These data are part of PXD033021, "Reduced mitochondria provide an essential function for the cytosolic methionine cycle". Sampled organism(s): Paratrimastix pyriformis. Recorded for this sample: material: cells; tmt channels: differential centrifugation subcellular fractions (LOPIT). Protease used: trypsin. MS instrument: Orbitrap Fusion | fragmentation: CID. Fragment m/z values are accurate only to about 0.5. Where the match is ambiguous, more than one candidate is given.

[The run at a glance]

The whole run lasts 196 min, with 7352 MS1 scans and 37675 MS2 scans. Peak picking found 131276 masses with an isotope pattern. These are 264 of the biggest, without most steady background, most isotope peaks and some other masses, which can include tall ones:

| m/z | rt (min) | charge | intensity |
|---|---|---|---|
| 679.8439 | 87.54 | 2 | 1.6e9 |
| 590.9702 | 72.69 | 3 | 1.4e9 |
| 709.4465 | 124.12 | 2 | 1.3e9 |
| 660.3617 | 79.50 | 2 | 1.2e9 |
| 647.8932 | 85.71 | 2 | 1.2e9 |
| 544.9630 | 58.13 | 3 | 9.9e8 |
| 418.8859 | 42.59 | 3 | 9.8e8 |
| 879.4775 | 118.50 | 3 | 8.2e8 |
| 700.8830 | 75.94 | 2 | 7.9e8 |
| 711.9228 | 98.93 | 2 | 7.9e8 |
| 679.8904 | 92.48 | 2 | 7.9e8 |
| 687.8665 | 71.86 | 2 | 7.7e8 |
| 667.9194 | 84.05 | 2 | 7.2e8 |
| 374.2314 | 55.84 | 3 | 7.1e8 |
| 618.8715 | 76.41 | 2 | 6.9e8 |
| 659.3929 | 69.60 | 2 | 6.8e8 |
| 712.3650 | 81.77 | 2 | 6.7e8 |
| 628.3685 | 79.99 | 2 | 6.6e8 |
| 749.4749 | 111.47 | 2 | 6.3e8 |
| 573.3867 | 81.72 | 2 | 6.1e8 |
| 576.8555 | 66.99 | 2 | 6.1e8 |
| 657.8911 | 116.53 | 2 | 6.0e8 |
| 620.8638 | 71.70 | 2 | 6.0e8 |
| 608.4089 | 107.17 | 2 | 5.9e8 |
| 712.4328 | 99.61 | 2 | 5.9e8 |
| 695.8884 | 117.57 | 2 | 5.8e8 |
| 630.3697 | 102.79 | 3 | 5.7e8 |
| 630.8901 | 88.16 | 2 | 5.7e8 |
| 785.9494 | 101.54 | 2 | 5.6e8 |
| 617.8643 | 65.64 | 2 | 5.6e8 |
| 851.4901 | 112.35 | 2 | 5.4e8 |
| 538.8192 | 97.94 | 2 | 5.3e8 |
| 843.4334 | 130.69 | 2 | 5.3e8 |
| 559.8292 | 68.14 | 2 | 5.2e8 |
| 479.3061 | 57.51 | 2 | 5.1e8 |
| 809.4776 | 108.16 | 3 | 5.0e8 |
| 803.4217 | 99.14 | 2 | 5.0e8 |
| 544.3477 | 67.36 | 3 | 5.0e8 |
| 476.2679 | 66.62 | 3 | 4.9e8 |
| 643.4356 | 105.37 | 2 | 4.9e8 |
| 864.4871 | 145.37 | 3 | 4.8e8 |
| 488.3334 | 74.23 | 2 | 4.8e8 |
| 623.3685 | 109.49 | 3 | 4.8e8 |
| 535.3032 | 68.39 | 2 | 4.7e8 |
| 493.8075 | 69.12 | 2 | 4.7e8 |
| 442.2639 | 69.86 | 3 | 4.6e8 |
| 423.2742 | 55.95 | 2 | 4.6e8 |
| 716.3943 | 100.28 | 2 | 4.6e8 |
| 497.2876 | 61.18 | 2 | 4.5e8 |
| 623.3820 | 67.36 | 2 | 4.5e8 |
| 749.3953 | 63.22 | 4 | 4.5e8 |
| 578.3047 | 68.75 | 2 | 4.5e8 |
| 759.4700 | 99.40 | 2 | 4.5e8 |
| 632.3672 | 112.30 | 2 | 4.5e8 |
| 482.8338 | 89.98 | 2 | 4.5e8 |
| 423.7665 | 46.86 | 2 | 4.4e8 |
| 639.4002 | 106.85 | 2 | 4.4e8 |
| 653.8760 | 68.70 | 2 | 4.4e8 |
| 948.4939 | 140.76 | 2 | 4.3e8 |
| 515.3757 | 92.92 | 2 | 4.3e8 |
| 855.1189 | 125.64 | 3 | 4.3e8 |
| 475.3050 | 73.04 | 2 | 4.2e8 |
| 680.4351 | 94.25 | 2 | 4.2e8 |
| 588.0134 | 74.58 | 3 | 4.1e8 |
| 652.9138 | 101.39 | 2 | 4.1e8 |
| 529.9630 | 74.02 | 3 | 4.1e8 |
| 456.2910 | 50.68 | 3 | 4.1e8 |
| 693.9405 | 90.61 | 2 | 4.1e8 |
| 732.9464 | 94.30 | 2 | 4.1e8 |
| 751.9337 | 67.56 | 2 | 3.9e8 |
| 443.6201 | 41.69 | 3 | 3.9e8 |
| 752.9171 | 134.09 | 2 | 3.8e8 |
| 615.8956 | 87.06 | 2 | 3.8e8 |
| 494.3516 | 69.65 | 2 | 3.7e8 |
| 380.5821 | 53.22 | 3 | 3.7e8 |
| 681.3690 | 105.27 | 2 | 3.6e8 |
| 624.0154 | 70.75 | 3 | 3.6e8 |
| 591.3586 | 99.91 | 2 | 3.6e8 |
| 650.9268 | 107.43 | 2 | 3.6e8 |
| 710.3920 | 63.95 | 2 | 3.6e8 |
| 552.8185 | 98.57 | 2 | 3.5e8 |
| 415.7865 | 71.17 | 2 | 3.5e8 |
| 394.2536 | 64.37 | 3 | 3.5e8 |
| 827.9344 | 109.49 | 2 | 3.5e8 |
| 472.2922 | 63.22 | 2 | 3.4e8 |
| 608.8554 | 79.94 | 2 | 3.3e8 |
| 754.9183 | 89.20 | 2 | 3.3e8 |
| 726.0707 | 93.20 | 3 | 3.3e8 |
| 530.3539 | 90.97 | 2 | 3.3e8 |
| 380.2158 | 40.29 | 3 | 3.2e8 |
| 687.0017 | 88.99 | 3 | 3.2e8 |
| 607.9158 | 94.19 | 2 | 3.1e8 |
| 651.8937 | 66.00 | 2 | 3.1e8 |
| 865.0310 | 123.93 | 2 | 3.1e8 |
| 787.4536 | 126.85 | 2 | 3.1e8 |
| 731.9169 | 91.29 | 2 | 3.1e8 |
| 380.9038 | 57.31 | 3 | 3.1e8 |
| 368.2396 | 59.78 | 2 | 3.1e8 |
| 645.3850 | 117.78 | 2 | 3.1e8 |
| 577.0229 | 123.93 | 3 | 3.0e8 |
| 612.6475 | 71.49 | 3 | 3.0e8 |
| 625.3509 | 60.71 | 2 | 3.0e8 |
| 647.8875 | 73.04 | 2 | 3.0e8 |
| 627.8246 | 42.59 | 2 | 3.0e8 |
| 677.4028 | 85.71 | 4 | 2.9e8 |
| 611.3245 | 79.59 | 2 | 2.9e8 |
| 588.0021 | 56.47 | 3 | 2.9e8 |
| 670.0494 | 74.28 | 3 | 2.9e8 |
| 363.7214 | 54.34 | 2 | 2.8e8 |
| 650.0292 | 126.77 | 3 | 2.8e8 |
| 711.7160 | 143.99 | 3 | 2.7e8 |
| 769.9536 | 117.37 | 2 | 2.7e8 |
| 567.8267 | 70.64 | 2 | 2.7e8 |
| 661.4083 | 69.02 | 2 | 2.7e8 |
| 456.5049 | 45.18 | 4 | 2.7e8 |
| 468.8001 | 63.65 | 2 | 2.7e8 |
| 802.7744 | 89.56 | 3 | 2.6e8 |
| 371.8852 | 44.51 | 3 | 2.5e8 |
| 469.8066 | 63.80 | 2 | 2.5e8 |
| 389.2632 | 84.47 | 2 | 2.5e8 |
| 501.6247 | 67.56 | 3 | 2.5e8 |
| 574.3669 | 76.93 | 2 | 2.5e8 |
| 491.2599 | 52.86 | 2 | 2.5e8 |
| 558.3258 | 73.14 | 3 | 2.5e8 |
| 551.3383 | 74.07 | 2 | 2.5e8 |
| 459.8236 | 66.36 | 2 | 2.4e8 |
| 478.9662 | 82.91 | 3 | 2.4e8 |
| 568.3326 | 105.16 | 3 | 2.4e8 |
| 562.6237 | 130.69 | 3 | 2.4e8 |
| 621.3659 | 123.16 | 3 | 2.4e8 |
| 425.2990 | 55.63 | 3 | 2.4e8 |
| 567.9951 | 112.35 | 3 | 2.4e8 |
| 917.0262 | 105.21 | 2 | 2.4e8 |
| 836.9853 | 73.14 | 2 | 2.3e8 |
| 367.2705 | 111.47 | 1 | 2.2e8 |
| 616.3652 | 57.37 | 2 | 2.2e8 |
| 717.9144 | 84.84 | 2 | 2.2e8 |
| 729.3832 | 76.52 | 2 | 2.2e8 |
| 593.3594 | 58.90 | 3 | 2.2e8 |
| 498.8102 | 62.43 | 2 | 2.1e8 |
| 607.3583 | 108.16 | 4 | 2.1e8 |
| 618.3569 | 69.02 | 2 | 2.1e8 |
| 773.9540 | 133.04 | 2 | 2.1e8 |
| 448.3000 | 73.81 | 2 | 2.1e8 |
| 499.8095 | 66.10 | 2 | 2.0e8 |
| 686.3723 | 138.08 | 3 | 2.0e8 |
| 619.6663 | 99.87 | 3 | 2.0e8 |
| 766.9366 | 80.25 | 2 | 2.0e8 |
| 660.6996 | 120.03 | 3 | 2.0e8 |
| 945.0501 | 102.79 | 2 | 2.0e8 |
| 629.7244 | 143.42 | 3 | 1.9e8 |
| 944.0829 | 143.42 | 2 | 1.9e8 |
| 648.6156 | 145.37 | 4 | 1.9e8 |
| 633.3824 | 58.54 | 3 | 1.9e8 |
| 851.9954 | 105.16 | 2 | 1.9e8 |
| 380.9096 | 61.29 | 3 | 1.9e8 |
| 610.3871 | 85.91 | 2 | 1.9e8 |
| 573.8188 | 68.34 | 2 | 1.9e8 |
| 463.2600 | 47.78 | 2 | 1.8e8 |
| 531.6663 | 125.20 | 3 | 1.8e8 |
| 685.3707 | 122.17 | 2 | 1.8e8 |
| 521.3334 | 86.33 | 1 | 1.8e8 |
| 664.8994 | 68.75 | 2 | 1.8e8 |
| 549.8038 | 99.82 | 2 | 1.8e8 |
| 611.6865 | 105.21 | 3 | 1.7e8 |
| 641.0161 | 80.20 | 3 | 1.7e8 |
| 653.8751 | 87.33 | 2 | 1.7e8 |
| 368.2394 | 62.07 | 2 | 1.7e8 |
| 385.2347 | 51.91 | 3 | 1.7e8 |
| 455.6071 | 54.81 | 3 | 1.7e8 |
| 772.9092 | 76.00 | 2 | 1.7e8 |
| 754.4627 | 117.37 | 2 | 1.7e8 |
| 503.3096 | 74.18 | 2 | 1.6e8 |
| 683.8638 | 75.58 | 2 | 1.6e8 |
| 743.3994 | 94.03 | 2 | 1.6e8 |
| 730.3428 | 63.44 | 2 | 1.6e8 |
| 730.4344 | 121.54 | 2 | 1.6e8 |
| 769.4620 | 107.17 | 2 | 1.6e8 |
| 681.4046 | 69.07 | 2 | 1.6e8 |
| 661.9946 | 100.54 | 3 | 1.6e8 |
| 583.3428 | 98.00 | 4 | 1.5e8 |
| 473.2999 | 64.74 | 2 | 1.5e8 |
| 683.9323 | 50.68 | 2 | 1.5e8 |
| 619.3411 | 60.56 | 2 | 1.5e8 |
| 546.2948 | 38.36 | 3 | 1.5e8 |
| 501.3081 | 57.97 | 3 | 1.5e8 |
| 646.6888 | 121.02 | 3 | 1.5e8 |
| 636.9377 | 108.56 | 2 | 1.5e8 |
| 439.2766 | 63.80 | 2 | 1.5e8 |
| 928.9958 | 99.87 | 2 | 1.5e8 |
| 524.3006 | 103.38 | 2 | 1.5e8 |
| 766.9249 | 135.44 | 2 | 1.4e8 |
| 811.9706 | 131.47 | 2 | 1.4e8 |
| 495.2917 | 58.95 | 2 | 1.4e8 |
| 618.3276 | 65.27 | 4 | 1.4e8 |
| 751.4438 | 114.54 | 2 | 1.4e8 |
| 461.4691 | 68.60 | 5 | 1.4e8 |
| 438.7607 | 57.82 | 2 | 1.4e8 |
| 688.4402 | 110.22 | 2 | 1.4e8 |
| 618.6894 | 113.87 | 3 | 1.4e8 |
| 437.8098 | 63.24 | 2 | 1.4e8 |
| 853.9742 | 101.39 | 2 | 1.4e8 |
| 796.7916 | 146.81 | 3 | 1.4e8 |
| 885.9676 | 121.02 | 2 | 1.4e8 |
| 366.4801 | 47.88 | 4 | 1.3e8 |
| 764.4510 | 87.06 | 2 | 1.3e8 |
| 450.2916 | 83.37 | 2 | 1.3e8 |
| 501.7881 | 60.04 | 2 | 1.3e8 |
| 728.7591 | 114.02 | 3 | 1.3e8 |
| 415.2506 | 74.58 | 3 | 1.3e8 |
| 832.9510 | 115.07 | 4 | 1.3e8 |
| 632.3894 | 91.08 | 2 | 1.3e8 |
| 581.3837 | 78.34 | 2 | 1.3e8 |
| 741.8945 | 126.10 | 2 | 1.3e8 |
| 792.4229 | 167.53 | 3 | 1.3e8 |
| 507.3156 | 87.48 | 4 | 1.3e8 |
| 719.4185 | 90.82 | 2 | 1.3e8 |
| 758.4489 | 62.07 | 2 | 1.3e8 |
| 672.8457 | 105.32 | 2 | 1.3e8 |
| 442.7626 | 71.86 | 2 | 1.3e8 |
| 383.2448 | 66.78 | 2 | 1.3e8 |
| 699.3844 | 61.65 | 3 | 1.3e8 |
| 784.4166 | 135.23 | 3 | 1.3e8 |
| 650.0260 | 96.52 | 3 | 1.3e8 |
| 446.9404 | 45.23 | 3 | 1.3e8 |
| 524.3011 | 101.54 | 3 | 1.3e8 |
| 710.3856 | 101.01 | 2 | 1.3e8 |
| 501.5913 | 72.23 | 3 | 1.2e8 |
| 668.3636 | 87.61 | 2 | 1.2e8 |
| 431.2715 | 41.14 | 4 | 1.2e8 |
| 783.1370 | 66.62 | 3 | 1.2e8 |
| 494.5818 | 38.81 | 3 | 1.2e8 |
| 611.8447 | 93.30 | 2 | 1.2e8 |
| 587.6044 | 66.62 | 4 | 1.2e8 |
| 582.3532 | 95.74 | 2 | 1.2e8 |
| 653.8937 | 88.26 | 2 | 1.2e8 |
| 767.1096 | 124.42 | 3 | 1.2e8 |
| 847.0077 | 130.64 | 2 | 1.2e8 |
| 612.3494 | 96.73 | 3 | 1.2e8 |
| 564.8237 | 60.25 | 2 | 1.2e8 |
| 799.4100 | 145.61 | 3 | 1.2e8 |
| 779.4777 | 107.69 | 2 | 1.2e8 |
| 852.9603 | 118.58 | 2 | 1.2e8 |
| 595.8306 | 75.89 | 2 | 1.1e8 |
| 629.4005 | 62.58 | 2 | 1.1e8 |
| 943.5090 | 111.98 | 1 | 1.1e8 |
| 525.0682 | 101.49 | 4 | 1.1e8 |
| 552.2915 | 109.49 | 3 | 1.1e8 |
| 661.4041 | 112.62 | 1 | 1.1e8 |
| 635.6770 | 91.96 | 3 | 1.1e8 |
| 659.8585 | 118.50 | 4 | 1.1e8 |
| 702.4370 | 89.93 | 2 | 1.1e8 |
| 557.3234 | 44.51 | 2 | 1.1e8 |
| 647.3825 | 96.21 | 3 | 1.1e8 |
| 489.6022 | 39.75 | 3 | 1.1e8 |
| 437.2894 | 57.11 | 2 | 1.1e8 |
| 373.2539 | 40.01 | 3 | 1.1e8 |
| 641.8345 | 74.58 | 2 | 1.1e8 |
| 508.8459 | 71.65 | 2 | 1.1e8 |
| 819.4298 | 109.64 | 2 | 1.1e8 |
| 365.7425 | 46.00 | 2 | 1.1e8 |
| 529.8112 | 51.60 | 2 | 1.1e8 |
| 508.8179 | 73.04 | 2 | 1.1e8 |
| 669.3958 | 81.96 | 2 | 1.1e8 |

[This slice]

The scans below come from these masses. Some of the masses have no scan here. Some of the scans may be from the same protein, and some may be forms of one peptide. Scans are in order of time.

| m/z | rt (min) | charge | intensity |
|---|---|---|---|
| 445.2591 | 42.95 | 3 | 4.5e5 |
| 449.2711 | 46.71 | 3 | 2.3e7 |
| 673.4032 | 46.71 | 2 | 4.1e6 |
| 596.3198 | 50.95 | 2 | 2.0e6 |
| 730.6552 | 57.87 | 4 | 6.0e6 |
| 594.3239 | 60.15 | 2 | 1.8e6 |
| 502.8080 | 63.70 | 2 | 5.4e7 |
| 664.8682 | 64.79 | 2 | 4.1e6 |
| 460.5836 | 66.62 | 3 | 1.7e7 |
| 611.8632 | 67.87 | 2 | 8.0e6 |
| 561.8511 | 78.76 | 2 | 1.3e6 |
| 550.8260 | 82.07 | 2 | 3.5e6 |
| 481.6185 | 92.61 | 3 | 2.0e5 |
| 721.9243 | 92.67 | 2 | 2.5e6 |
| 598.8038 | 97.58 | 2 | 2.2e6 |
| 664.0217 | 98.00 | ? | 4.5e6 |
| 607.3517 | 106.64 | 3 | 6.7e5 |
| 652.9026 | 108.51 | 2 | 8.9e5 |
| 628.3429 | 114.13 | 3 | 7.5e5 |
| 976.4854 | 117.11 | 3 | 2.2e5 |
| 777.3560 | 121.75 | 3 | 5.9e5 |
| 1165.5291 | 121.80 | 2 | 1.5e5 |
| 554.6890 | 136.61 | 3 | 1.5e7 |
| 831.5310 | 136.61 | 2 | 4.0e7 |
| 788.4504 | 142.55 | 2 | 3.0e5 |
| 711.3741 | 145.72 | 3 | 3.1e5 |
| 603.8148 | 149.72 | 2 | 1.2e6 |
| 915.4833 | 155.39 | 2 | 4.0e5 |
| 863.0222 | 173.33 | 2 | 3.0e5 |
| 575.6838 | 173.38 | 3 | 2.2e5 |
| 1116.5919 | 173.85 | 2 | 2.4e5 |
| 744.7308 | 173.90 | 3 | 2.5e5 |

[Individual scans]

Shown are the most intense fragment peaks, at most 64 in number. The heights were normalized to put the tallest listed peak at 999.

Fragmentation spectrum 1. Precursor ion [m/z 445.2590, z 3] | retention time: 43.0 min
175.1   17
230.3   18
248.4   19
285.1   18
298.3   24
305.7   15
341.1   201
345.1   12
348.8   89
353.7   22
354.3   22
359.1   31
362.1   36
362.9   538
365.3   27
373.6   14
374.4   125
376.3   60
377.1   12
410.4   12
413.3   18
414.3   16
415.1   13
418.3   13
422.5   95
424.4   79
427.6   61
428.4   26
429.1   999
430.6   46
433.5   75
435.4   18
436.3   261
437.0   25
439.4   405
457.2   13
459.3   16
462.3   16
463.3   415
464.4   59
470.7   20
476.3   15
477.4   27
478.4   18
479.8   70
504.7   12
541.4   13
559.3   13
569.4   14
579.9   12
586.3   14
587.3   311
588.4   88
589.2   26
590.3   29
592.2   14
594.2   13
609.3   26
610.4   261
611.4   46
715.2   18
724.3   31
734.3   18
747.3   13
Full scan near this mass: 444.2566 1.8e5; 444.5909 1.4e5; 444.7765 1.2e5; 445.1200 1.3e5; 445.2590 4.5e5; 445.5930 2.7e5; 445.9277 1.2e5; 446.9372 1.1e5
Proposed peptide: [TMT6plex]-AGTQHFSK[TMT6plex]
Posterior probability: 75%
Could also be: -
Source protein: Integral membrane protein (PAPYR_933, A0ABQ8UU03), if the peptide is right
Assigned peaks: 362.9 -> b_5++ | 463.3 -> y_2 | 439.4 -> parent-H2O+++ | 587.3 -> b_4 | 610.4 -> y_3 | 436.3 -> b_6++ | 374.4 -> y_4++ | 588.4 -> b_4 13C | 376.3 -> y_1 | 464.4 -> y_2 13C | 611.4 -> y_3 13C | 724.3 -> b_5 | 353.7 -> b_5-H2O++ | 470.7 -> b_7-H2O++

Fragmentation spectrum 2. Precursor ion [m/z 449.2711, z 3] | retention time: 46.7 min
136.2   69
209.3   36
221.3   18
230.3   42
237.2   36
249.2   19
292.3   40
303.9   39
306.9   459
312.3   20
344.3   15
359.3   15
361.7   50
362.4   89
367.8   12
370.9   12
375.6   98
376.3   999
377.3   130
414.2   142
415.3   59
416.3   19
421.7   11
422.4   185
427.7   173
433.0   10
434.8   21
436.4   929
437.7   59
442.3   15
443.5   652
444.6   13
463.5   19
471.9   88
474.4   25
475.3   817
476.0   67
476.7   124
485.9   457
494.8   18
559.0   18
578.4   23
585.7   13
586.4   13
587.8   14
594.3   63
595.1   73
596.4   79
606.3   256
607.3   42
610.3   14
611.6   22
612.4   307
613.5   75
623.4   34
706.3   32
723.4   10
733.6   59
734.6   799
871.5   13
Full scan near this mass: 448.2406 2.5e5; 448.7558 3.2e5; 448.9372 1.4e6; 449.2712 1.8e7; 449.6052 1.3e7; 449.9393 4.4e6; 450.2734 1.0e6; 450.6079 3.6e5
Proposed peptide: [TMT6plex]-GGVYQHVK[TMT6plex]
Posterior probability: 99%
Could also be: -
Source protein: Cathepsin B (PAPYR_4682, A0ABQ8UM78)
Assigned peaks: 376.3 -> y_1 | 436.4 -> b_6++ | 475.3 -> y_2 | 443.5 -> parent-H2O+++ | 306.9 -> y_3++ | 485.9 -> b_7++ | 612.4 -> y_3 | 606.3 -> b_4 | 427.7 -> b_6-NH3++ or b_6-H2O++ | 377.3 -> y_1 13C | 476.7 -> b_7-H2O++ | 362.4 -> y_4-NH3++ | 613.5 -> y_3 13C | 136.2 -> immonium Y | 594.3 -> y_3-H2O | 607.3 -> b_4 13C | 303.9 -> b_4++ | 871.5 -> b_6

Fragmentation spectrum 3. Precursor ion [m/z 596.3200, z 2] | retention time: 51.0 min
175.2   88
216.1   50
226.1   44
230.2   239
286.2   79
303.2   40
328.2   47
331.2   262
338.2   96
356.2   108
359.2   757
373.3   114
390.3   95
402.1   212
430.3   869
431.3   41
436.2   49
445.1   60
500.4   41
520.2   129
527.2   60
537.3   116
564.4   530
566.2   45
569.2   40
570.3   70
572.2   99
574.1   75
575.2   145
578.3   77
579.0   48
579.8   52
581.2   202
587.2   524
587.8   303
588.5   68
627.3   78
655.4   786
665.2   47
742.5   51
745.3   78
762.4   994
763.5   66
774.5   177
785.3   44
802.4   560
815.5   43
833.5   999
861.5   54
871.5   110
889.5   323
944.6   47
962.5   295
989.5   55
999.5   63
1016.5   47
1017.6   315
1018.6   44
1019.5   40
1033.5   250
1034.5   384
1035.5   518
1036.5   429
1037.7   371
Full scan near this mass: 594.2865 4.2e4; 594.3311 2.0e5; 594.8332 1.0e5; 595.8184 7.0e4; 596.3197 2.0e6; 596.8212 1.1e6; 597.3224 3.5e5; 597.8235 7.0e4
Proposed peptide: [TMT6plex]-EAPQFSQR
Posterior probability: 99%
Could also be: -
Source protein: Adaptin ear-binding coat-associated protein 1 (PAPYR_9915, A0ABQ8U8V8)
Assigned peaks: 833.5 -> y_7 | 762.4 -> y_6 | 430.3 -> b_2 | 655.4 -> b_4 | 359.2 -> b_1 | 802.4 -> b_5 | 587.2 -> parent-H2O++ | 889.5 -> b_6 | 1017.6 -> b_7 | 331.2 -> a_1 | 402.1 -> a_2 | 520.2 -> y_4-NH3 | 537.3 -> y_4 | 871.5 -> b_6-H2O | 390.3 -> y_3 | 175.2 -> y_1 | 286.2 -> y_2-NH3 | 745.3 -> y_6-NH3 | 763.5 -> y_6 13C | 999.5 -> b_7-H2O | 527.2 -> b_3 | 989.5 -> a_7 | 861.5 -> a_6 | 1018.6 -> b_7 13C | 815.5 -> y_7-H2O | 431.3 -> b_2 13C | 303.2 -> y_2

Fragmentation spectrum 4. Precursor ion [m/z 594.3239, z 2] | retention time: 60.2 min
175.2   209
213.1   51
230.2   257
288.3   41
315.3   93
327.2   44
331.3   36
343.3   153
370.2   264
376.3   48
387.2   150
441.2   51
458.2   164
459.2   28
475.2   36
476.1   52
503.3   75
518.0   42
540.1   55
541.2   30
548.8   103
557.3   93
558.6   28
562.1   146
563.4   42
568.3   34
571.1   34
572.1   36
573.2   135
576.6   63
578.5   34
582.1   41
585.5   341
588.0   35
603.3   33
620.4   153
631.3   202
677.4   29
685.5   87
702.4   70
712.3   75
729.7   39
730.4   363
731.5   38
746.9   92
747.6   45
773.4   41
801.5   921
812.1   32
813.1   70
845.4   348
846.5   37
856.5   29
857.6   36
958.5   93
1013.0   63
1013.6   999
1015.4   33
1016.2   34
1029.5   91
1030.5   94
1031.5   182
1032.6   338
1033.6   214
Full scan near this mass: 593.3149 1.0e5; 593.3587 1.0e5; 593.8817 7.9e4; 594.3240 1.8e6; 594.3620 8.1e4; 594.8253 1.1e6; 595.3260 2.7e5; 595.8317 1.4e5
Proposed peptide: [TMT6plex]-LC[Carbamidomethyl]QVAPDR
Posterior probability: 99%
Could also be: -
Source protein: WASH complex subunit 4 (PAPYR_618, A0ABQ8UUT7)
Assigned peaks: 1013.6 -> b_7 | 801.5 -> b_5 | 730.4 -> b_4 | 845.4 -> y_7 | 585.5 -> parent-H2O++ | 370.2 -> y_3-NH3 | 175.2 -> y_1 | 631.3 -> b_3 | 458.2 -> y_4 | 343.3 -> b_1 | 387.2 -> y_3 | 557.3 -> y_5 | 315.3 -> a_1 | 685.5 -> y_6 | 503.3 -> b_2 | 712.3 -> b_4-H2O | 702.4 -> a_4 | 441.2 -> y_4-NH3 | 731.5 -> b_4 13C | 846.5 -> y_7 13C | 475.2 -> a_2 | 603.3 -> a_3 | 459.2 -> y_4 13C

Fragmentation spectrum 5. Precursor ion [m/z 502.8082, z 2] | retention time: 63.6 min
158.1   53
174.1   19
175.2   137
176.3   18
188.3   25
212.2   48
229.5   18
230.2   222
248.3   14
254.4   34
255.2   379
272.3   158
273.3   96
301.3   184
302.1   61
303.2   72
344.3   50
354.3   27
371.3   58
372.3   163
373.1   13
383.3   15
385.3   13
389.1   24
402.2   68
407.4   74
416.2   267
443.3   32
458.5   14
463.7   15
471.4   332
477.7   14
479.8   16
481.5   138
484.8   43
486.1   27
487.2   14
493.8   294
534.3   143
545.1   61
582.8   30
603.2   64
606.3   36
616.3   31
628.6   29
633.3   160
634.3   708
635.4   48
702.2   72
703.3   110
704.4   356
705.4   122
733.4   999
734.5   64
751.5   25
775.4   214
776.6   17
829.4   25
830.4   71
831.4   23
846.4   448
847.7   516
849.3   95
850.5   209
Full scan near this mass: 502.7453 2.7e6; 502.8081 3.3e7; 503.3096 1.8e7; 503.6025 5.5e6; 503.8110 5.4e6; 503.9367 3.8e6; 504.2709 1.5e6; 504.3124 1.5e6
Proposed peptide: [TMT6plex]-AAVYVPR
Posterior probability: 99%
Could also be: -
Source protein: Uncharacterized protein (PAPYR_4028, A0ABQ8UL78)
Assigned peaks: 733.4 -> b_5 | 634.3 -> b_4 | 255.2 -> y_2-NH3 | 704.4 -> y_6 | 471.4 -> b_3 | 493.8 -> parent-H2O++ | 301.3 -> b_1 | 372.3 -> b_2 | 633.3 -> y_5 | 272.3 -> y_2 | 534.3 -> y_4 | 175.2 -> y_1 | 705.4 -> y_6 13C | 830.4 -> b_6 | 734.5 -> b_5 13C | 371.3 -> y_3 | 158.1 -> y_1-NH3 | 344.3 -> a_2 | 635.4 -> b_4 13C | 443.3 -> a_3 | 831.4 -> b_6 13C

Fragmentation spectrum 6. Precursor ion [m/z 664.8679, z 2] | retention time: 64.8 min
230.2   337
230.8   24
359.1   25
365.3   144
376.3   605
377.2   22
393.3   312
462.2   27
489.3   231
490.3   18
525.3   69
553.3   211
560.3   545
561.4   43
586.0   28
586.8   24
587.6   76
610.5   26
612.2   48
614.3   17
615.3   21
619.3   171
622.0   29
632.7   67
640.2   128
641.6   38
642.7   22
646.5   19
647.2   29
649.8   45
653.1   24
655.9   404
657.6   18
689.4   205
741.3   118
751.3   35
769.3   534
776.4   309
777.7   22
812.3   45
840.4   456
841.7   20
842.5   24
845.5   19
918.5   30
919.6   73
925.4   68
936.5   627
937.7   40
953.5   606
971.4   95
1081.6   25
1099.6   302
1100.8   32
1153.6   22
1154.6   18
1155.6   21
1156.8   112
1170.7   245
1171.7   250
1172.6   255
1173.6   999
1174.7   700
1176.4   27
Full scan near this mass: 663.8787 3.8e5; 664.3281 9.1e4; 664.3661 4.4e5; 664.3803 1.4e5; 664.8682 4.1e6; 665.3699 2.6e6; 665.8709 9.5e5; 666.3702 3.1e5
Proposed peptide: [TMT6plex]-YC[Carbamidomethyl]SEAIK[TMT6plex]
Posterior probability: 99%
Could also be: -
Source protein: WASH complex subunit 4 (PAPYR_618, A0ABQ8UUT7)
Assigned peaks: 936.5 -> y_6 | 953.5 -> b_6 | 376.3 -> y_1 | 560.3 -> y_3 | 769.3 -> b_4 | 840.4 -> b_5 | 655.9 -> parent-H2O++ | 393.3 -> b_1 | 776.4 -> y_5 | 489.3 -> y_2 | 553.3 -> b_2 | 689.4 -> y_4 | 365.3 -> a_1 | 640.2 -> b_3 | 741.3 -> a_4 | 919.6 -> y_6-NH3 | 525.3 -> a_2 | 561.4 -> y_3 13C | 751.3 -> b_4-H2O | 918.5 -> y_6-H2O | 377.2 -> y_1 13C | 490.3 -> y_2 13C

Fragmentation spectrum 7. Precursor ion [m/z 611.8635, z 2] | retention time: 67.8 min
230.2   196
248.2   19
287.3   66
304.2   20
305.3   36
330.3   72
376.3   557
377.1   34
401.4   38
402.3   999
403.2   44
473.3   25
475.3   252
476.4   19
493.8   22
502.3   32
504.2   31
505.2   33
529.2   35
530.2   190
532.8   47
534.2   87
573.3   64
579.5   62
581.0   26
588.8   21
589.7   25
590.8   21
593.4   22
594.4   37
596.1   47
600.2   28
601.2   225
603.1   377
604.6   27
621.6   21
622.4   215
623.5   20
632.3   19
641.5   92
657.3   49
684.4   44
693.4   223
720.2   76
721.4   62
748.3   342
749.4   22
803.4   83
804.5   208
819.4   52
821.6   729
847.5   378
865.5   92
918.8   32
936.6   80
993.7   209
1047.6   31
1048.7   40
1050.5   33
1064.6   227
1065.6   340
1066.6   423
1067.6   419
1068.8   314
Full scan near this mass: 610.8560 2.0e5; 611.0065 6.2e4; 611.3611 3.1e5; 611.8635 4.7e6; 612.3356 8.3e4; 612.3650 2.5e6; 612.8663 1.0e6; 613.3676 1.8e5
Proposed peptide: [TMT6plex]-GDQAFVK[TMT6plex]
Posterior probability: 99%
Could also be: -
Source protein: Adaptin ear-binding coat-associated protein 1 (PAPYR_9915, A0ABQ8U8V8)
Assigned peaks: 402.3 -> b_2 | 821.6 -> y_5 | 376.3 -> y_1 | 847.5 -> b_6 | 603.1 -> parent-H2O++ | 748.3 -> b_5 | 475.3 -> y_2 | 601.2 -> b_4 | 693.4 -> y_4 | 622.4 -> y_3 | 804.5 -> y_5-NH3 | 530.2 -> b_3 | 803.4 -> y_5-H2O | 936.6 -> y_6 | 287.3 -> b_1 | 573.3 -> a_4 | 403.2 -> b_2 13C | 502.3 -> a_3 | 749.4 -> b_5 13C | 623.5 -> y_3 13C | 476.4 -> y_2 13C

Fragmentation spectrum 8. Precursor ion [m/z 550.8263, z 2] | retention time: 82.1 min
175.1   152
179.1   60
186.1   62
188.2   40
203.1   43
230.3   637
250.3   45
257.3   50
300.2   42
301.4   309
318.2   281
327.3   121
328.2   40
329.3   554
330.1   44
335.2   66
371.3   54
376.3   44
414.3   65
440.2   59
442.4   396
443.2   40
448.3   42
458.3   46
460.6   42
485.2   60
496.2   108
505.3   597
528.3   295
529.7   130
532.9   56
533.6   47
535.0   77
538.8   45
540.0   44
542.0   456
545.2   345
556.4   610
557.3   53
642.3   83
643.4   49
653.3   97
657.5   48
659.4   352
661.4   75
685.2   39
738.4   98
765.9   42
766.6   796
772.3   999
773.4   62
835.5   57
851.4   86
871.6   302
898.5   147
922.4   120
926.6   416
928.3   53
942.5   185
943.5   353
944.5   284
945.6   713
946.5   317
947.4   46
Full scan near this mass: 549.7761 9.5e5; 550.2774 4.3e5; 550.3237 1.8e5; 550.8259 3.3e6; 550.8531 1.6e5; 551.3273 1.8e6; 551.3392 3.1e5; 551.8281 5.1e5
Proposed peptide: [TMT6plex]-VINPLC[Carbamidomethyl]R
Posterior probability: 99%
Could also be: -
Source protein: WASH complex subunit 4 (PAPYR_618, A0ABQ8UUT7)
Assigned peaks: 772.3 -> y_6 | 766.6 -> b_5 | 556.4 -> b_3 | 329.3 -> b_1 | 542.0 -> parent-H2O++ | 926.6 -> b_6 | 442.4 -> b_2 | 659.4 -> y_5 | 545.2 -> y_4 | 301.4 -> a_1 | 528.3 -> y_4-NH3 or a_3 | 318.2 -> y_2-NH3 | 175.1 -> y_1 | 898.5 -> a_6 | 653.3 -> b_4 | 642.3 -> y_5-NH3 | 335.2 -> y_2 | 414.3 -> a_2 | 773.4 -> y_6 13C | 557.3 -> b_3 13C | 448.3 -> y_3 | 443.2 -> b_2 13C

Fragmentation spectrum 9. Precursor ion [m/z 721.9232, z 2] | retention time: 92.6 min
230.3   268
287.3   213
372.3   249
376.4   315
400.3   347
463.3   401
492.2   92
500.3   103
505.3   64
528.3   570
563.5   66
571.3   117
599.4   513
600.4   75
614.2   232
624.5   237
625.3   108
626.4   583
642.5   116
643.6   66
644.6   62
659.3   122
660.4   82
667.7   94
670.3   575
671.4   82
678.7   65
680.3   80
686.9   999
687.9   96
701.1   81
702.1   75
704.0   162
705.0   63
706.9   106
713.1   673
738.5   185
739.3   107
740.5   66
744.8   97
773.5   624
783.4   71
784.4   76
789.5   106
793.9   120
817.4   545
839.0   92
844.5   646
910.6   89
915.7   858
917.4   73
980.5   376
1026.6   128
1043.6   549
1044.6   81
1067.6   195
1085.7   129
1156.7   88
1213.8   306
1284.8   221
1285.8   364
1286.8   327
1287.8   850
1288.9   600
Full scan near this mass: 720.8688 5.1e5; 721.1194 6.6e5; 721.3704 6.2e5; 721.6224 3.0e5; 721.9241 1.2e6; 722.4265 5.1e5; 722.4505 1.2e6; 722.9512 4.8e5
Proposed peptide: [TMT6plex]-GIQAAFYSK[TMT6plex]
Posterior probability: 99%
Could also be: -
Source protein: WASH complex subunit 4 (PAPYR_618, A0ABQ8UUT7)
Assigned peaks: 915.7 -> y_6 | 713.1 -> parent-H2O++ | 844.5 -> y_5 | 773.5 -> y_4 | 626.4 -> y_3 | 670.3 -> b_5 | 528.3 -> b_3 | 1043.6 -> y_7 | 817.4 -> b_6 | 599.4 -> b_4 | 463.3 -> y_2 | 980.5 -> b_7 | 400.3 -> b_2 | 376.4 -> y_1 | 372.3 -> a_2 | 287.3 -> b_1 | 1067.6 -> b_8 | 1026.6 -> y_7-NH3 | 789.5 -> a_6 | 500.3 -> a_3 | 1156.7 -> y_8 | 671.4 -> b_5 13C | 1044.6 -> y_7 13C | 600.4 -> b_4 13C

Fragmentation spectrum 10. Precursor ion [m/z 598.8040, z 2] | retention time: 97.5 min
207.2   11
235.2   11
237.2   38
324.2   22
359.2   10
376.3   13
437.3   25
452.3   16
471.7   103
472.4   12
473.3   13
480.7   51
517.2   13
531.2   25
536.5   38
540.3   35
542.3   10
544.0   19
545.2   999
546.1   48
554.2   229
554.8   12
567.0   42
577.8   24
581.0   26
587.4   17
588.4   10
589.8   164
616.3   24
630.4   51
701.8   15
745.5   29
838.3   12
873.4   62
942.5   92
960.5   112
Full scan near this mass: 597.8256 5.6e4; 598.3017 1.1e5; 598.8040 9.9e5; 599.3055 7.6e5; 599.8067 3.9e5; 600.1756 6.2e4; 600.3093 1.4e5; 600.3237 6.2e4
Proposed peptide: [TMT6plex]-ESALDQSFA
Posterior probability: 99%
Could also be: -
Source protein: Trafficking protein particle complex subunit (PAPYR_7295, A0ABQ8UDG2)
Assigned peaks: 589.8 -> parent-H2O++ | 960.5 -> b_7 | 942.5 -> b_7-H2O | 873.4 -> b_6 | 630.4 -> b_4 | 237.2 -> y_2 | 745.5 -> b_5 | 324.2 -> y_3

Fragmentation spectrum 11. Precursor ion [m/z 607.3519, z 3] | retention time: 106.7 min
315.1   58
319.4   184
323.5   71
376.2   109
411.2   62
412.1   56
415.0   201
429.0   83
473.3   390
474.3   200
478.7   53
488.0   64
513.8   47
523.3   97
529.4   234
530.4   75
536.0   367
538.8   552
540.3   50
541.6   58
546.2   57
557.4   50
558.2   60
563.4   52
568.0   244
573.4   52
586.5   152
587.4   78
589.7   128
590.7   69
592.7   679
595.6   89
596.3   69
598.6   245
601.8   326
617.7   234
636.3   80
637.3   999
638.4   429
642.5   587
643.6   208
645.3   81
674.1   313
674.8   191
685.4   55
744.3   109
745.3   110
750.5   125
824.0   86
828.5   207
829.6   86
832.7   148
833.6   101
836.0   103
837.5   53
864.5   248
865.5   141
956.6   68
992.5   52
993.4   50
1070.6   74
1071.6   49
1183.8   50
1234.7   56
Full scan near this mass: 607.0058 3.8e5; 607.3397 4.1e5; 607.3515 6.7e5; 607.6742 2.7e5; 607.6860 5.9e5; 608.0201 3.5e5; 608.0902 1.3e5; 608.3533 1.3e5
Proposed peptide: [TMT6plex]-SLVLWQNLPEHVR
Posterior probability: 99%
Could also be: -
Source protein: ORC1/DEAH AAA+ ATPase domain-containing protein (PAPYR_6595, A0ABQ8UJA0)
Assigned peaks: 637.3 -> y_5 | 592.7 -> b_8++ | 642.5 -> b_4 | 638.4 -> y_5 13C | 536.0 -> b_7++ | 864.5 -> y_7 | 529.4 -> b_3 | 643.6 -> b_4 13C | 828.5 -> b_5 | 415.0 -> b_5++ | 319.4 -> y_5++ | 865.5 -> y_7 13C | 589.7 -> y_9++ | 750.5 -> y_6 | 376.2 -> y_6++ | 523.3 -> y_4-NH3 | 829.6 -> b_5 13C | 530.4 -> b_3 13C | 1070.6 -> b_7 | 956.6 -> b_6 | 488.0 -> y_8-H2O++ | 411.2 -> y_3 | 478.7 -> b_6++ | 992.5 -> y_8 | 540.3 -> y_4 | 1183.8 -> b_8 | 1071.6 -> b_7 13C

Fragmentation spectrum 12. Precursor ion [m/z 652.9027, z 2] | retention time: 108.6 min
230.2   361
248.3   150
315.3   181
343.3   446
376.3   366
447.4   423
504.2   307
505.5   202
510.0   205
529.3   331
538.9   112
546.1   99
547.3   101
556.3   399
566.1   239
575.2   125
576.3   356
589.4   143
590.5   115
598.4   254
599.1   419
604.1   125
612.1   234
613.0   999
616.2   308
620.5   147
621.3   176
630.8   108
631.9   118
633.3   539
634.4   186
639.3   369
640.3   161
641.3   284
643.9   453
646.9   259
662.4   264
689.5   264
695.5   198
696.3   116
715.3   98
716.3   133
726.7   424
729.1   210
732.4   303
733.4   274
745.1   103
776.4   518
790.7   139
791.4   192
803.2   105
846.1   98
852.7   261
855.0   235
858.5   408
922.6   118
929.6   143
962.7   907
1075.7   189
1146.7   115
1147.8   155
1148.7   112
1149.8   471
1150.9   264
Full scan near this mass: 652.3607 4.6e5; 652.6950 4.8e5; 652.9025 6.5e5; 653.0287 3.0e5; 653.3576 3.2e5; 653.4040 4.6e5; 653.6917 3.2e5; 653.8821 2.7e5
Proposed peptide: [TMT6plex]-LWSLEAK[TMT6plex]
Posterior probability: 99%
Could also be: -
Source protein: Transcription initiation factor TFIID subunit 5 (PAPYR_3374, A0ABQ8UMF0)
Assigned peaks: 962.7 -> y_6 | 776.4 -> y_5 | 643.9 -> parent-H2O++ | 343.3 -> b_1 | 447.4 -> y_2 | 858.5 -> b_5 | 376.3 -> y_1 | 576.3 -> y_3 | 529.3 -> b_2 | 616.2 -> b_3 | 689.5 -> y_4 | 598.4 -> b_3-H2O | 315.3 -> a_1 | 929.6 -> b_6

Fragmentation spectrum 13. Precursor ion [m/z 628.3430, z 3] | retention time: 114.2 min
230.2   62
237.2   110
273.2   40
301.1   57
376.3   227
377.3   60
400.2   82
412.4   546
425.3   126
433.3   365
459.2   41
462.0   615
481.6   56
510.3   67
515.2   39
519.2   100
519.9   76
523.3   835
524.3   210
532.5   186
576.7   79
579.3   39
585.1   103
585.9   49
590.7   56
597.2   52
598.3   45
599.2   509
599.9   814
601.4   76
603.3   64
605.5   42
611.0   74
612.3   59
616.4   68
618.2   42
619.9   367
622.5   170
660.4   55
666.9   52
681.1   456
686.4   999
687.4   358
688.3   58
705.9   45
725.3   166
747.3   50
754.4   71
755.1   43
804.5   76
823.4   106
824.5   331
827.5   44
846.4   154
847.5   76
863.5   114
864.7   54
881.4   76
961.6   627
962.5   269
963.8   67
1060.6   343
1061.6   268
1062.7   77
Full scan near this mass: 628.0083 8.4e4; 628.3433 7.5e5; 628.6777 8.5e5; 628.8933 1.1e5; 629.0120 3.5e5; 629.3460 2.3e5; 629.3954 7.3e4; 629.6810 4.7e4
Proposed peptide: [TMT6plex]-SLGIMDDVHYFK[TMT6plex]
Posterior probability: 99%
Could also be: -
Source protein: Integral membrane protein (PAPYR_933, A0ABQ8UU03)
Assigned peaks: 686.4 -> y_3 | 523.3 -> y_2 | 961.6 -> b_7 | 462.0 -> y_5++ | 412.4 -> y_4++ | 599.2 -> b_9++ | 681.1 -> b_10++ | 687.4 -> y_3 13C | 1060.6 -> b_8 | 962.5 -> b_7 13C | 1061.6 -> b_8 13C | 376.3 -> y_1 | 524.3 -> y_2 13C | 622.5 -> parent-H2O+++ | 846.4 -> b_6 | 823.4 -> y_4 | 519.2 -> y_6++ | 576.7 -> y_7++ | 847.5 -> b_6 13C | 754.4 -> b_11++ | 377.3 -> y_1 13C | 459.2 -> a_3

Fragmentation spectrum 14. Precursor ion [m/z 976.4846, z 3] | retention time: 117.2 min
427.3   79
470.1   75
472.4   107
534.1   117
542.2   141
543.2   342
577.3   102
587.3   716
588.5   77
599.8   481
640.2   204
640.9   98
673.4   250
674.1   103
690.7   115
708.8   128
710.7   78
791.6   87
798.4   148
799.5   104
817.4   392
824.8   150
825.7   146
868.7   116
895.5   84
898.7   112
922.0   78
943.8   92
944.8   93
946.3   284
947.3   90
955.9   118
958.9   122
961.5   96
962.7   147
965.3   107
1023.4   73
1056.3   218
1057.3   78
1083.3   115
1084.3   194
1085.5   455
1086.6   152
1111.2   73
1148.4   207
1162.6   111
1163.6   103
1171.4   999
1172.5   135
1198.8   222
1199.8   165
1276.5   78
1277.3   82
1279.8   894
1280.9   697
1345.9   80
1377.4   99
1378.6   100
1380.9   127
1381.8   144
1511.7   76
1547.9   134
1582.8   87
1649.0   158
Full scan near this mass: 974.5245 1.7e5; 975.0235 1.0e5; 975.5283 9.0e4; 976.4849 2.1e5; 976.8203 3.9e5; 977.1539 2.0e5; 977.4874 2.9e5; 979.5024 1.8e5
Proposed peptide: [TMT6plex]-LEDPNTGELFAMTPVHESGANAIER
Posterior probability: 99%
Could also be: -
Source protein: Adaptin ear-binding coat-associated protein 1 (PAPYR_9915, A0ABQ8U8V8)
Assigned peaks: 1171.4 -> y_22++ | 1279.8 -> y_12 | 587.3 -> b_3 | 1280.9 -> y_12 13C | 599.8 -> b_9++ | 1085.5 -> b_8 | 817.4 -> y_8 | 946.3 -> y_9 | 673.4 -> y_6 | 1056.3 -> b_17++ | 640.2 -> y_12++ | 1086.6 -> b_8 13C | 824.8 -> b_13++ | 798.4 -> b_5 | 542.2 -> y_10++ | 1547.9 -> b_12 | 1380.9 -> y_13 | 690.7 -> y_13++ | 1083.3 -> y_10 | 472.4 -> b_2 | 1377.4 -> b_24++ | 947.3 -> y_9 13C | 1582.8 -> y_15 | 427.3 -> y_12+++ | 922.0 -> y_17++ | 710.7 -> y_20+++ | 588.5 -> b_3 13C | 1511.7 -> y_14

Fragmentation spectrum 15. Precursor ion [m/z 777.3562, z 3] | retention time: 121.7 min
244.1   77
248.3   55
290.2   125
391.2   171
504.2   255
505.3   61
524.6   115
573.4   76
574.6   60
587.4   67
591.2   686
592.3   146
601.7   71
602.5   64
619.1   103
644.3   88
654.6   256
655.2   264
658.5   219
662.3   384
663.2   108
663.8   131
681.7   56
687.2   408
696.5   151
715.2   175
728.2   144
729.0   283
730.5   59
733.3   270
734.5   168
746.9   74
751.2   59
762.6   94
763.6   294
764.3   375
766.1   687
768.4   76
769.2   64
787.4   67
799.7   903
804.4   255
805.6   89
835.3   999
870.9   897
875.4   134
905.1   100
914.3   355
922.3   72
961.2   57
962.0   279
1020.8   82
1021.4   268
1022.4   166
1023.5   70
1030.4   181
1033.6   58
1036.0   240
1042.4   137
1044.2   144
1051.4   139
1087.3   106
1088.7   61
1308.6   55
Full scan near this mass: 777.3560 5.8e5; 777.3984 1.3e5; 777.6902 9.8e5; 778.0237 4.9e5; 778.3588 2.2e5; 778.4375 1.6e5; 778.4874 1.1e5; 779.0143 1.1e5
Proposed peptide: [TMT6plex]-DQGGC[Carbamidomethyl]GSC[Carbamidomethyl]WAFAAAASITDR
Posterior probability: 99%
Could also be: -
Source protein: Cathepsin B (PAPYR_4682, A0ABQ8UM78)
Assigned peaks: 835.3 -> b_14++ | 799.7 -> b_13++ | 870.9 -> b_15++ | 591.2 -> y_5 | 662.3 -> y_6 | 914.3 -> b_16++ | 763.6 -> b_12++ or y_14++ | 733.3 -> y_7 | 1021.4 -> b_18++ | 655.2 -> b_10++ | 504.2 -> y_4 | 804.4 -> y_8 | 715.2 -> y_7-H2O | 391.2 -> y_3 | 592.3 -> y_5 13C | 728.2 -> b_11++ | 1051.4 -> b_8 | 875.4 -> y_9 | 290.2 -> y_2 | 663.2 -> y_6 13C | 905.1 -> b_16-H2O++ | 805.6 -> y_8 13C | 644.3 -> y_6-H2O | 587.4 -> b_4 | 505.3 -> y_4 13C | 1308.6 -> b_10

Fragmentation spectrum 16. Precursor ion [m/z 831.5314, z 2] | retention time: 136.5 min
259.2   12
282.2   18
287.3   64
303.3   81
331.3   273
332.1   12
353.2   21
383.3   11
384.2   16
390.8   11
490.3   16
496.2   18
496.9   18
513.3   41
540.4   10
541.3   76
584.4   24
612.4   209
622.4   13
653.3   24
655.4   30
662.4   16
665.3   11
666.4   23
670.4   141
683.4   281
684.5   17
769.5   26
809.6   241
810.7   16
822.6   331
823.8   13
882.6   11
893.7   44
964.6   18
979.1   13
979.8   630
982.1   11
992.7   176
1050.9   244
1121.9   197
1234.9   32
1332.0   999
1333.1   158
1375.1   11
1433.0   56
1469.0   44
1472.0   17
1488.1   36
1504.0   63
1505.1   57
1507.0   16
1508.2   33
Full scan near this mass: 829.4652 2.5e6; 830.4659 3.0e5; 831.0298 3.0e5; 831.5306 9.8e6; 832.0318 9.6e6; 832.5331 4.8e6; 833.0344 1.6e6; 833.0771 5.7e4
Proposed peptide: [TMT6plex]-TPIAAPLVPTALLR
Posterior probability: 99%
Could also be: -
Source protein: Uncharacterized protein (PAPYR_4028, A0ABQ8UL78)
Assigned peaks: 1332.0 -> y_13 | 979.8 -> y_9 | 822.6 -> parent-H2O++ | 683.4 -> b_5 | 331.3 -> b_1 | 1050.9 -> y_10 | 612.4 -> b_4 | 1121.9 -> y_11 | 992.7 -> b_8 | 1333.1 -> y_13 13C | 670.4 -> y_6 | 303.3 -> a_1 | 541.3 -> b_3 | 893.7 -> b_7 | 513.3 -> a_3 | 1488.1 -> b_13 | 1234.9 -> y_12 | 655.4 -> a_5 | 769.5 -> y_7 | 653.3 -> y_6-NH3 | 584.4 -> a_4 | 684.5 -> b_5 13C

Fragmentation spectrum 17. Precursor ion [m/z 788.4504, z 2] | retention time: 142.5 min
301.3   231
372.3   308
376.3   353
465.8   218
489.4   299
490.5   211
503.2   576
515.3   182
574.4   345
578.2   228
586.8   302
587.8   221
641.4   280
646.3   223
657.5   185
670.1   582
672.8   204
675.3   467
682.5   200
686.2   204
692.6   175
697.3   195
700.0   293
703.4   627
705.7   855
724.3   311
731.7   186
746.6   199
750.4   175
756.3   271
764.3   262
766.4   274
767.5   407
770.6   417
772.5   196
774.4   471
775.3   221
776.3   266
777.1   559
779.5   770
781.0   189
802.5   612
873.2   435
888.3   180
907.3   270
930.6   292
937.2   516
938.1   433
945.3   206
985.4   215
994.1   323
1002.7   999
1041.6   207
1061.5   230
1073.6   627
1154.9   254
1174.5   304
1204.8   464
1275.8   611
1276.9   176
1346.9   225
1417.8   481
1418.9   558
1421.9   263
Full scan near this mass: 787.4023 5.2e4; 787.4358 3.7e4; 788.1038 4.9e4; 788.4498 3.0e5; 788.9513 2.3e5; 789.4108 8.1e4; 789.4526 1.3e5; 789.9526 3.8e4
Proposed peptide: [TMT6plex]-AAMATVVGMLGGLR
Posterior probability: 99%
Could also be: -
Source protein: Uncharacterized protein (PAPYR_4028, A0ABQ8UL78)
Assigned peaks: 1002.7 -> y_10 | 779.5 -> parent-H2O++ | 1073.6 -> y_11 | 703.4 -> y_7 | 802.5 -> y_8 | 1275.8 -> y_13 | 503.2 -> b_3 | 774.4 -> b_6 | 675.3 -> b_5 | 1204.8 -> y_12 | 574.4 -> b_4 | 372.3 -> b_2 | 1174.5 -> b_10 | 930.6 -> b_8 | 301.3 -> b_1 | 1061.5 -> b_9 | 646.3 -> y_6 | 775.3 -> b_6 13C | 657.5 -> b_5-H2O | 515.3 -> y_5 | 1276.9 -> y_13 13C

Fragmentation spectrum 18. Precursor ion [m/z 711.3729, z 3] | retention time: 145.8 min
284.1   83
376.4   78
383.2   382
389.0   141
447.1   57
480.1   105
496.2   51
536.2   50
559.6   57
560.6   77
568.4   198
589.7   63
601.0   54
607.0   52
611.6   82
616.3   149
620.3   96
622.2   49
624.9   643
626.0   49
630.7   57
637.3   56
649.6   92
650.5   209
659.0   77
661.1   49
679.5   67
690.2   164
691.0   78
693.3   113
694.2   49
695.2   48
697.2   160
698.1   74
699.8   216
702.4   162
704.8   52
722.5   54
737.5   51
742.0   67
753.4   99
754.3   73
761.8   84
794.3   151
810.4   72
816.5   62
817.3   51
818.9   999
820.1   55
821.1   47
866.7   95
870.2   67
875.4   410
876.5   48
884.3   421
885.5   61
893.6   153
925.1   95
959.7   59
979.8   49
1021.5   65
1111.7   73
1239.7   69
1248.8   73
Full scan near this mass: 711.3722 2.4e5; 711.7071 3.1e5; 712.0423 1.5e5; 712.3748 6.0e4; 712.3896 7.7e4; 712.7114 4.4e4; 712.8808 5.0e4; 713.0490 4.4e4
Proposed peptide: [TMT6plex]-AYSVSGVQNIMQELVQH
Posterior probability: 99%
Could also be: -
Source protein: Cathepsin B (PAPYR_4682, A0ABQ8UM78)
Assigned peaks: 818.9 -> b_13++ | 624.9 -> b_10++ | 884.3 -> y_7 | 875.4 -> b_14++ | 383.2 -> y_3 | 650.5 -> b_4 | 568.4 -> b_9++ | 690.2 -> b_11++ or y_12-NH3++ | 893.6 -> b_7 | 794.3 -> b_6 | 616.3 -> b_10-H2O++ or b_10-NH3++ | 753.4 -> y_6 | 620.3 -> y_10++ | 925.1 -> b_15++ | 284.1 -> y_2 | 1111.7 -> y_9 | 1248.8 -> b_10 | 1239.7 -> y_10 | 742.0 -> y_13++ | 1021.5 -> b_8 | 885.5 -> y_7 13C | 737.5 -> b_5 | 496.2 -> y_4

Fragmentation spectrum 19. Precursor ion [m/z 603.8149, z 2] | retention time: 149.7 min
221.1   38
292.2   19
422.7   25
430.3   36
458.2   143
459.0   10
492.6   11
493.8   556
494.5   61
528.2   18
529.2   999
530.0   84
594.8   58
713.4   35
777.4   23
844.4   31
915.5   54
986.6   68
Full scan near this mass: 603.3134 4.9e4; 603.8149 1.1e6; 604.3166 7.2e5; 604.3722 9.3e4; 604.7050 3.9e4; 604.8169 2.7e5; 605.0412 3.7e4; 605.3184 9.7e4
Proposed peptide: [TMT6plex]-SIPWMAAAM
Posterior probability: 90%
Could also be: -
Source protein: Uncharacterized protein (PAPYR_4028, A0ABQ8UL78)
Assigned peaks: 986.6 -> b_7 | 594.8 -> parent-H2O++ | 915.5 -> b_6 | 221.1 -> y_2 | 430.3 -> b_2 | 713.4 -> b_4 | 844.4 -> b_5 | 777.4 -> y_7 | 292.2 -> y_3

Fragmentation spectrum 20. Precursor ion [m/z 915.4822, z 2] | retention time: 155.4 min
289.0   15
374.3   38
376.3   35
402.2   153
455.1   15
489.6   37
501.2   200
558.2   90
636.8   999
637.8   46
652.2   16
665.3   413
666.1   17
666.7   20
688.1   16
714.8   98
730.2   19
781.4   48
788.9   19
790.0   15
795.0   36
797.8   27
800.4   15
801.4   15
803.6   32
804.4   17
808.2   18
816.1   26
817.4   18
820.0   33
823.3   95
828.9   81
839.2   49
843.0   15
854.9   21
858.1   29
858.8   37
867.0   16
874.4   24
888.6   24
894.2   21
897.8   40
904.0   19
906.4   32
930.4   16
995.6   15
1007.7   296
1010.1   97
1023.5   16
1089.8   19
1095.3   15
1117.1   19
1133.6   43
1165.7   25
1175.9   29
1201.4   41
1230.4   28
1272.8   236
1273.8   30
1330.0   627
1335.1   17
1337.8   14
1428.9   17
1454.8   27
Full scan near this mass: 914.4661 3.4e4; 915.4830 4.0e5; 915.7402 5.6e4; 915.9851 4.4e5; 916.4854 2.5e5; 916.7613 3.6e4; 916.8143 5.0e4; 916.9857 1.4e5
Proposed peptide: [Acetyl]-MDLVGPPAPEEYLK[TMT6plex]
Posterior probability: 99%
Could also be: -
Source protein: Transcription initiation factor TFIID subunit 5 (PAPYR_3374, A0ABQ8UMF0)
Assigned peaks: 636.8 -> y_9++ | 1330.0 -> y_10 | 665.3 -> y_10++ | 1007.7 -> y_6 | 1272.8 -> y_9 | 501.2 -> b_4 | 402.2 -> b_3 | 714.8 -> y_11++ | 823.3 -> b_8 | 558.2 -> b_5 | 828.9 -> y_13++ | 781.4 -> y_4 | 374.3 -> a_3 | 489.6 -> y_2 | 376.3 -> y_1 | 820.0 -> y_13-H2O++ | 906.4 -> parent-H2O++ | 1273.8 -> y_9 13C | 1454.8 -> b_13

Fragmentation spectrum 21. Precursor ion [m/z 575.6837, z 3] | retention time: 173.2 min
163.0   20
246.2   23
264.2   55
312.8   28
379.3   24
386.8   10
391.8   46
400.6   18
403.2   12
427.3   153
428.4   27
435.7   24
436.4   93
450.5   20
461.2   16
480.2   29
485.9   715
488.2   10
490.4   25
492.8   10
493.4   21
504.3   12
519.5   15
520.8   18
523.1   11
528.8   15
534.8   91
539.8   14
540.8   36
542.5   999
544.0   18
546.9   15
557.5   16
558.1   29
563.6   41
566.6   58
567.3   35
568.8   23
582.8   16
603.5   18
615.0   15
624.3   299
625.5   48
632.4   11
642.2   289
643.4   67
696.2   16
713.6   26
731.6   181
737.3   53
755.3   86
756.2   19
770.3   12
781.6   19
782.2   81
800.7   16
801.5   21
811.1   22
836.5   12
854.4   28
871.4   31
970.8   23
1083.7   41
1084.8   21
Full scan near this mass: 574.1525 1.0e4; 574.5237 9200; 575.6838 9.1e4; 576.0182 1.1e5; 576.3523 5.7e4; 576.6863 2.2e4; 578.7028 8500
Proposed peptide: [TMT6plex]-VVTAISAVLPPLATGS
Posterior probability: 99%
Could also be: -
Source protein: ORC1/DEAH AAA+ ATPase domain-containing protein (PAPYR_6595, A0ABQ8UJA0)
Assigned peaks: 542.5 -> b_9++ | 485.9 -> b_8++ | 624.3 -> y_7-H2O | 642.2 -> y_7 | 731.6 -> b_13++ | 436.4 -> b_7++ | 755.3 -> y_8 | 782.2 -> b_14++ | 643.4 -> y_7 13C | 737.3 -> y_8-H2O | 1083.7 -> b_9 | 871.4 -> b_7 | 854.4 -> y_9 | 246.2 -> y_3-H2O | 1084.8 -> b_9 13C | 801.5 -> b_15-H2O++ | 756.2 -> y_8 13C

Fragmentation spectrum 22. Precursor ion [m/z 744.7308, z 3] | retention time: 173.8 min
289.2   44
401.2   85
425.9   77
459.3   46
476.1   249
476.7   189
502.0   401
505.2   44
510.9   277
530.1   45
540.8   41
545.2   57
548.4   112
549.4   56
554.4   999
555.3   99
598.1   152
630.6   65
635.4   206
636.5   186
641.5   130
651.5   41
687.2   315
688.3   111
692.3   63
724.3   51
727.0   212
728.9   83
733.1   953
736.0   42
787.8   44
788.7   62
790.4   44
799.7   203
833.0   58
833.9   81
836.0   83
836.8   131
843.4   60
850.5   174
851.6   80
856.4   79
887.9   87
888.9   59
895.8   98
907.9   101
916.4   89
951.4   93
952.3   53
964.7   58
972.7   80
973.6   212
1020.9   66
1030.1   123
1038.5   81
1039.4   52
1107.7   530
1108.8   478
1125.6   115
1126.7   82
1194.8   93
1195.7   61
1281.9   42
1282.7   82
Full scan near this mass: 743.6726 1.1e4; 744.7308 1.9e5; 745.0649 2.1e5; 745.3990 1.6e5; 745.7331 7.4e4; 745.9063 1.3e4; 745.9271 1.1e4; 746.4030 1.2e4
Proposed peptide: [TMT6plex]-SALADYTSSPDFLSFLLR
Posterior probability: 99%
Could also be: -
Source protein: ORC1/DEAH AAA+ ATPase domain-containing protein (PAPYR_6595, A0ABQ8UJA0)
Assigned peaks: 554.4 -> y_9++ or b_4-H2O | 1107.7 -> y_9 | 687.2 -> b_5 | 635.4 -> y_5 | 799.7 -> b_13++ | 850.5 -> b_6 | 598.1 -> y_10++ | 641.5 -> y_11++ | 1125.6 -> b_9 | 548.4 -> y_4 | 688.3 -> b_5 13C | 951.4 -> b_7 | 1194.8 -> y_10 | 916.4 -> b_15++ | 401.2 -> y_3 | 1126.7 -> b_9 13C | 1038.5 -> b_8 | 833.9 -> b_14-H2O++ | 851.6 -> b_6 13C | 1195.7 -> y_10 13C | 952.3 -> b_7 13C | 1039.4 -> b_8 13C | 289.2 -> a_1

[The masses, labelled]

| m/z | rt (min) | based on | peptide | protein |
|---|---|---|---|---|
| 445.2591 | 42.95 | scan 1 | [TMT6plex]-AGTQHFSK[TMT6plex] (uncertain) | Integral membrane protein (A0ABQ8UU03), if the peptide is right |
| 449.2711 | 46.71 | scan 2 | [TMT6plex]-GGVYQHVK[TMT6plex] | Cathepsin B (A0ABQ8UM78) |
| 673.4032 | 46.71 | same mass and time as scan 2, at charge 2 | [TMT6plex]-GGVYQHVK[TMT6plex] | Cathepsin B (A0ABQ8UM78) |
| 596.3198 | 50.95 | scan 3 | [TMT6plex]-EAPQFSQR | Adaptin ear-binding coat-associated protein 1 (A0ABQ8U8V8) |
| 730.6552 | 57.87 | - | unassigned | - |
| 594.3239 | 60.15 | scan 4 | [TMT6plex]-LC[Carbamidomethyl]QVAPDR | WASH complex subunit 4 (A0ABQ8UUT7) |
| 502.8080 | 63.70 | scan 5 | [TMT6plex]-AAVYVPR | Uncharacterized protein (A0ABQ8UL78) |
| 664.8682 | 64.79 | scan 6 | [TMT6plex]-YC[Carbamidomethyl]SEAIK[TMT6plex] | WASH complex subunit 4 (A0ABQ8UUT7) |
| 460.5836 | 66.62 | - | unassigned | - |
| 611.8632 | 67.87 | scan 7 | [TMT6plex]-GDQAFVK[TMT6plex] | Adaptin ear-binding coat-associated protein 1 (A0ABQ8U8V8) |
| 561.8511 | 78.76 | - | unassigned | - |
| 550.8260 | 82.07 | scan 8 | [TMT6plex]-VINPLC[Carbamidomethyl]R | WASH complex subunit 4 (A0ABQ8UUT7) |
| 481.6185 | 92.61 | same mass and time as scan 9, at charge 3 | [TMT6plex]-GIQAAFYSK[TMT6plex] | WASH complex subunit 4 (A0ABQ8UUT7) |
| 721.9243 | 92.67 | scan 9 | [TMT6plex]-GIQAAFYSK[TMT6plex] | WASH complex subunit 4 (A0ABQ8UUT7) |
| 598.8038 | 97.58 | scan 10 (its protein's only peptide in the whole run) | [TMT6plex]-ESALDQSFA | Trafficking protein particle complex subunit (A0ABQ8UDG2) (rests on one peptide) |
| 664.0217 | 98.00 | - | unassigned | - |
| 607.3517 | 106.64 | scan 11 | [TMT6plex]-SLVLWQNLPEHVR | ORC1/DEAH AAA+ ATPase domain-containing protein (A0ABQ8UJA0) |
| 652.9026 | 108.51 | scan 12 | [TMT6plex]-LWSLEAK[TMT6plex] | Transcription initiation factor TFIID subunit 5 (A0ABQ8UMF0) |
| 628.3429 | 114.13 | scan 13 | [TMT6plex]-SLGIMDDVHYFK[TMT6plex] | Integral membrane protein (A0ABQ8UU03) |
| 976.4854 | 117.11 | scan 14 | [TMT6plex]-LEDPNTGELFAMTPVHESGANAIER | Adaptin ear-binding coat-associated protein 1 (A0ABQ8U8V8) |
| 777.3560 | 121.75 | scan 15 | [TMT6plex]-DQGGC[Carbamidomethyl]GSC[Carbamidomethyl]WAFAAAASITDR | Cathepsin B (A0ABQ8UM78) |
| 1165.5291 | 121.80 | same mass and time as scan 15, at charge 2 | [TMT6plex]-DQGGC[Carbamidomethyl]GSC[Carbamidomethyl]WAFAAAASITDR | Cathepsin B (A0ABQ8UM78) |
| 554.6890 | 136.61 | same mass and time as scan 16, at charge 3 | [TMT6plex]-TPIAAPLVPTALLR | Uncharacterized protein (A0ABQ8UL78) |
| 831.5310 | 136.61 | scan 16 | [TMT6plex]-TPIAAPLVPTALLR | Uncharacterized protein (A0ABQ8UL78) |
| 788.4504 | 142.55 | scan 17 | [TMT6plex]-AAMATVVGMLGGLR | Uncharacterized protein (A0ABQ8UL78) |
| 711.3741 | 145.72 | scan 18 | [TMT6plex]-AYSVSGVQNIMQELVQH | Cathepsin B (A0ABQ8UM78) |
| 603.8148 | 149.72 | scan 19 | [TMT6plex]-SIPWMAAAM | Uncharacterized protein (A0ABQ8UL78) |
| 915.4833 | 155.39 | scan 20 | [Acetyl]-MDLVGPPAPEEYLK[TMT6plex] | Transcription initiation factor TFIID subunit 5 (A0ABQ8UMF0) |
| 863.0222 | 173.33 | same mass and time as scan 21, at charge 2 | [TMT6plex]-VVTAISAVLPPLATGS | ORC1/DEAH AAA+ ATPase domain-containing protein (A0ABQ8UJA0) |
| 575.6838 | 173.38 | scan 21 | [TMT6plex]-VVTAISAVLPPLATGS | ORC1/DEAH AAA+ ATPase domain-containing protein (A0ABQ8UJA0) |
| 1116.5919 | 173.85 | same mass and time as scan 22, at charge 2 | [TMT6plex]-SALADYTSSPDFLSFLLR | ORC1/DEAH AAA+ ATPase domain-containing protein (A0ABQ8UJA0) |
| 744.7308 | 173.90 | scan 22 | [TMT6plex]-SALADYTSSPDFLSFLLR | ORC1/DEAH AAA+ ATPase domain-containing protein (A0ABQ8UJA0) |

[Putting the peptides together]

- Scans 2, 15 and 18: 3 peptides of Cathepsin B (PAPYR_4682, A0ABQ8UM78). These scans cover residues 102-121, 237-253 and 271-278 of its 338 residues.
- Scans 3, 7 and 14: 3 peptides of Adaptin ear-binding coat-associated protein 1 (PAPYR_9915, A0ABQ8U8V8). These scans cover residues 54-85 and 136-143 of its 244 residues.
- Scans 4, 6, 8 and 9: 4 peptides of WASH complex subunit 4 (PAPYR_618, A0ABQ8UUT7). These scans cover residues 342-349, 496-504, 680-686 and 945-951 of its 1177 residues.
- Scans 5, 16, 17 and 19: 4 peptides of Uncharacterized protein (PAPYR_4028, A0ABQ8UL78). These scans cover residues 203-209, 218-231 and 233-252 of its 306 residues.
- Scans 11, 21 and 22: 3 peptides of ORC1/DEAH AAA+ ATPase domain-containing protein (PAPYR_6595, A0ABQ8UJA0). These scans cover residues 257-274, 341-353 and 650-665 of its 665 residues.
- Scans 12 and 20: 2 peptides of Transcription initiation factor TFIID subunit 5 (PAPYR_3374, A0ABQ8UMF0). These scans cover residues 1-14 and 398-404 of its 683 residues.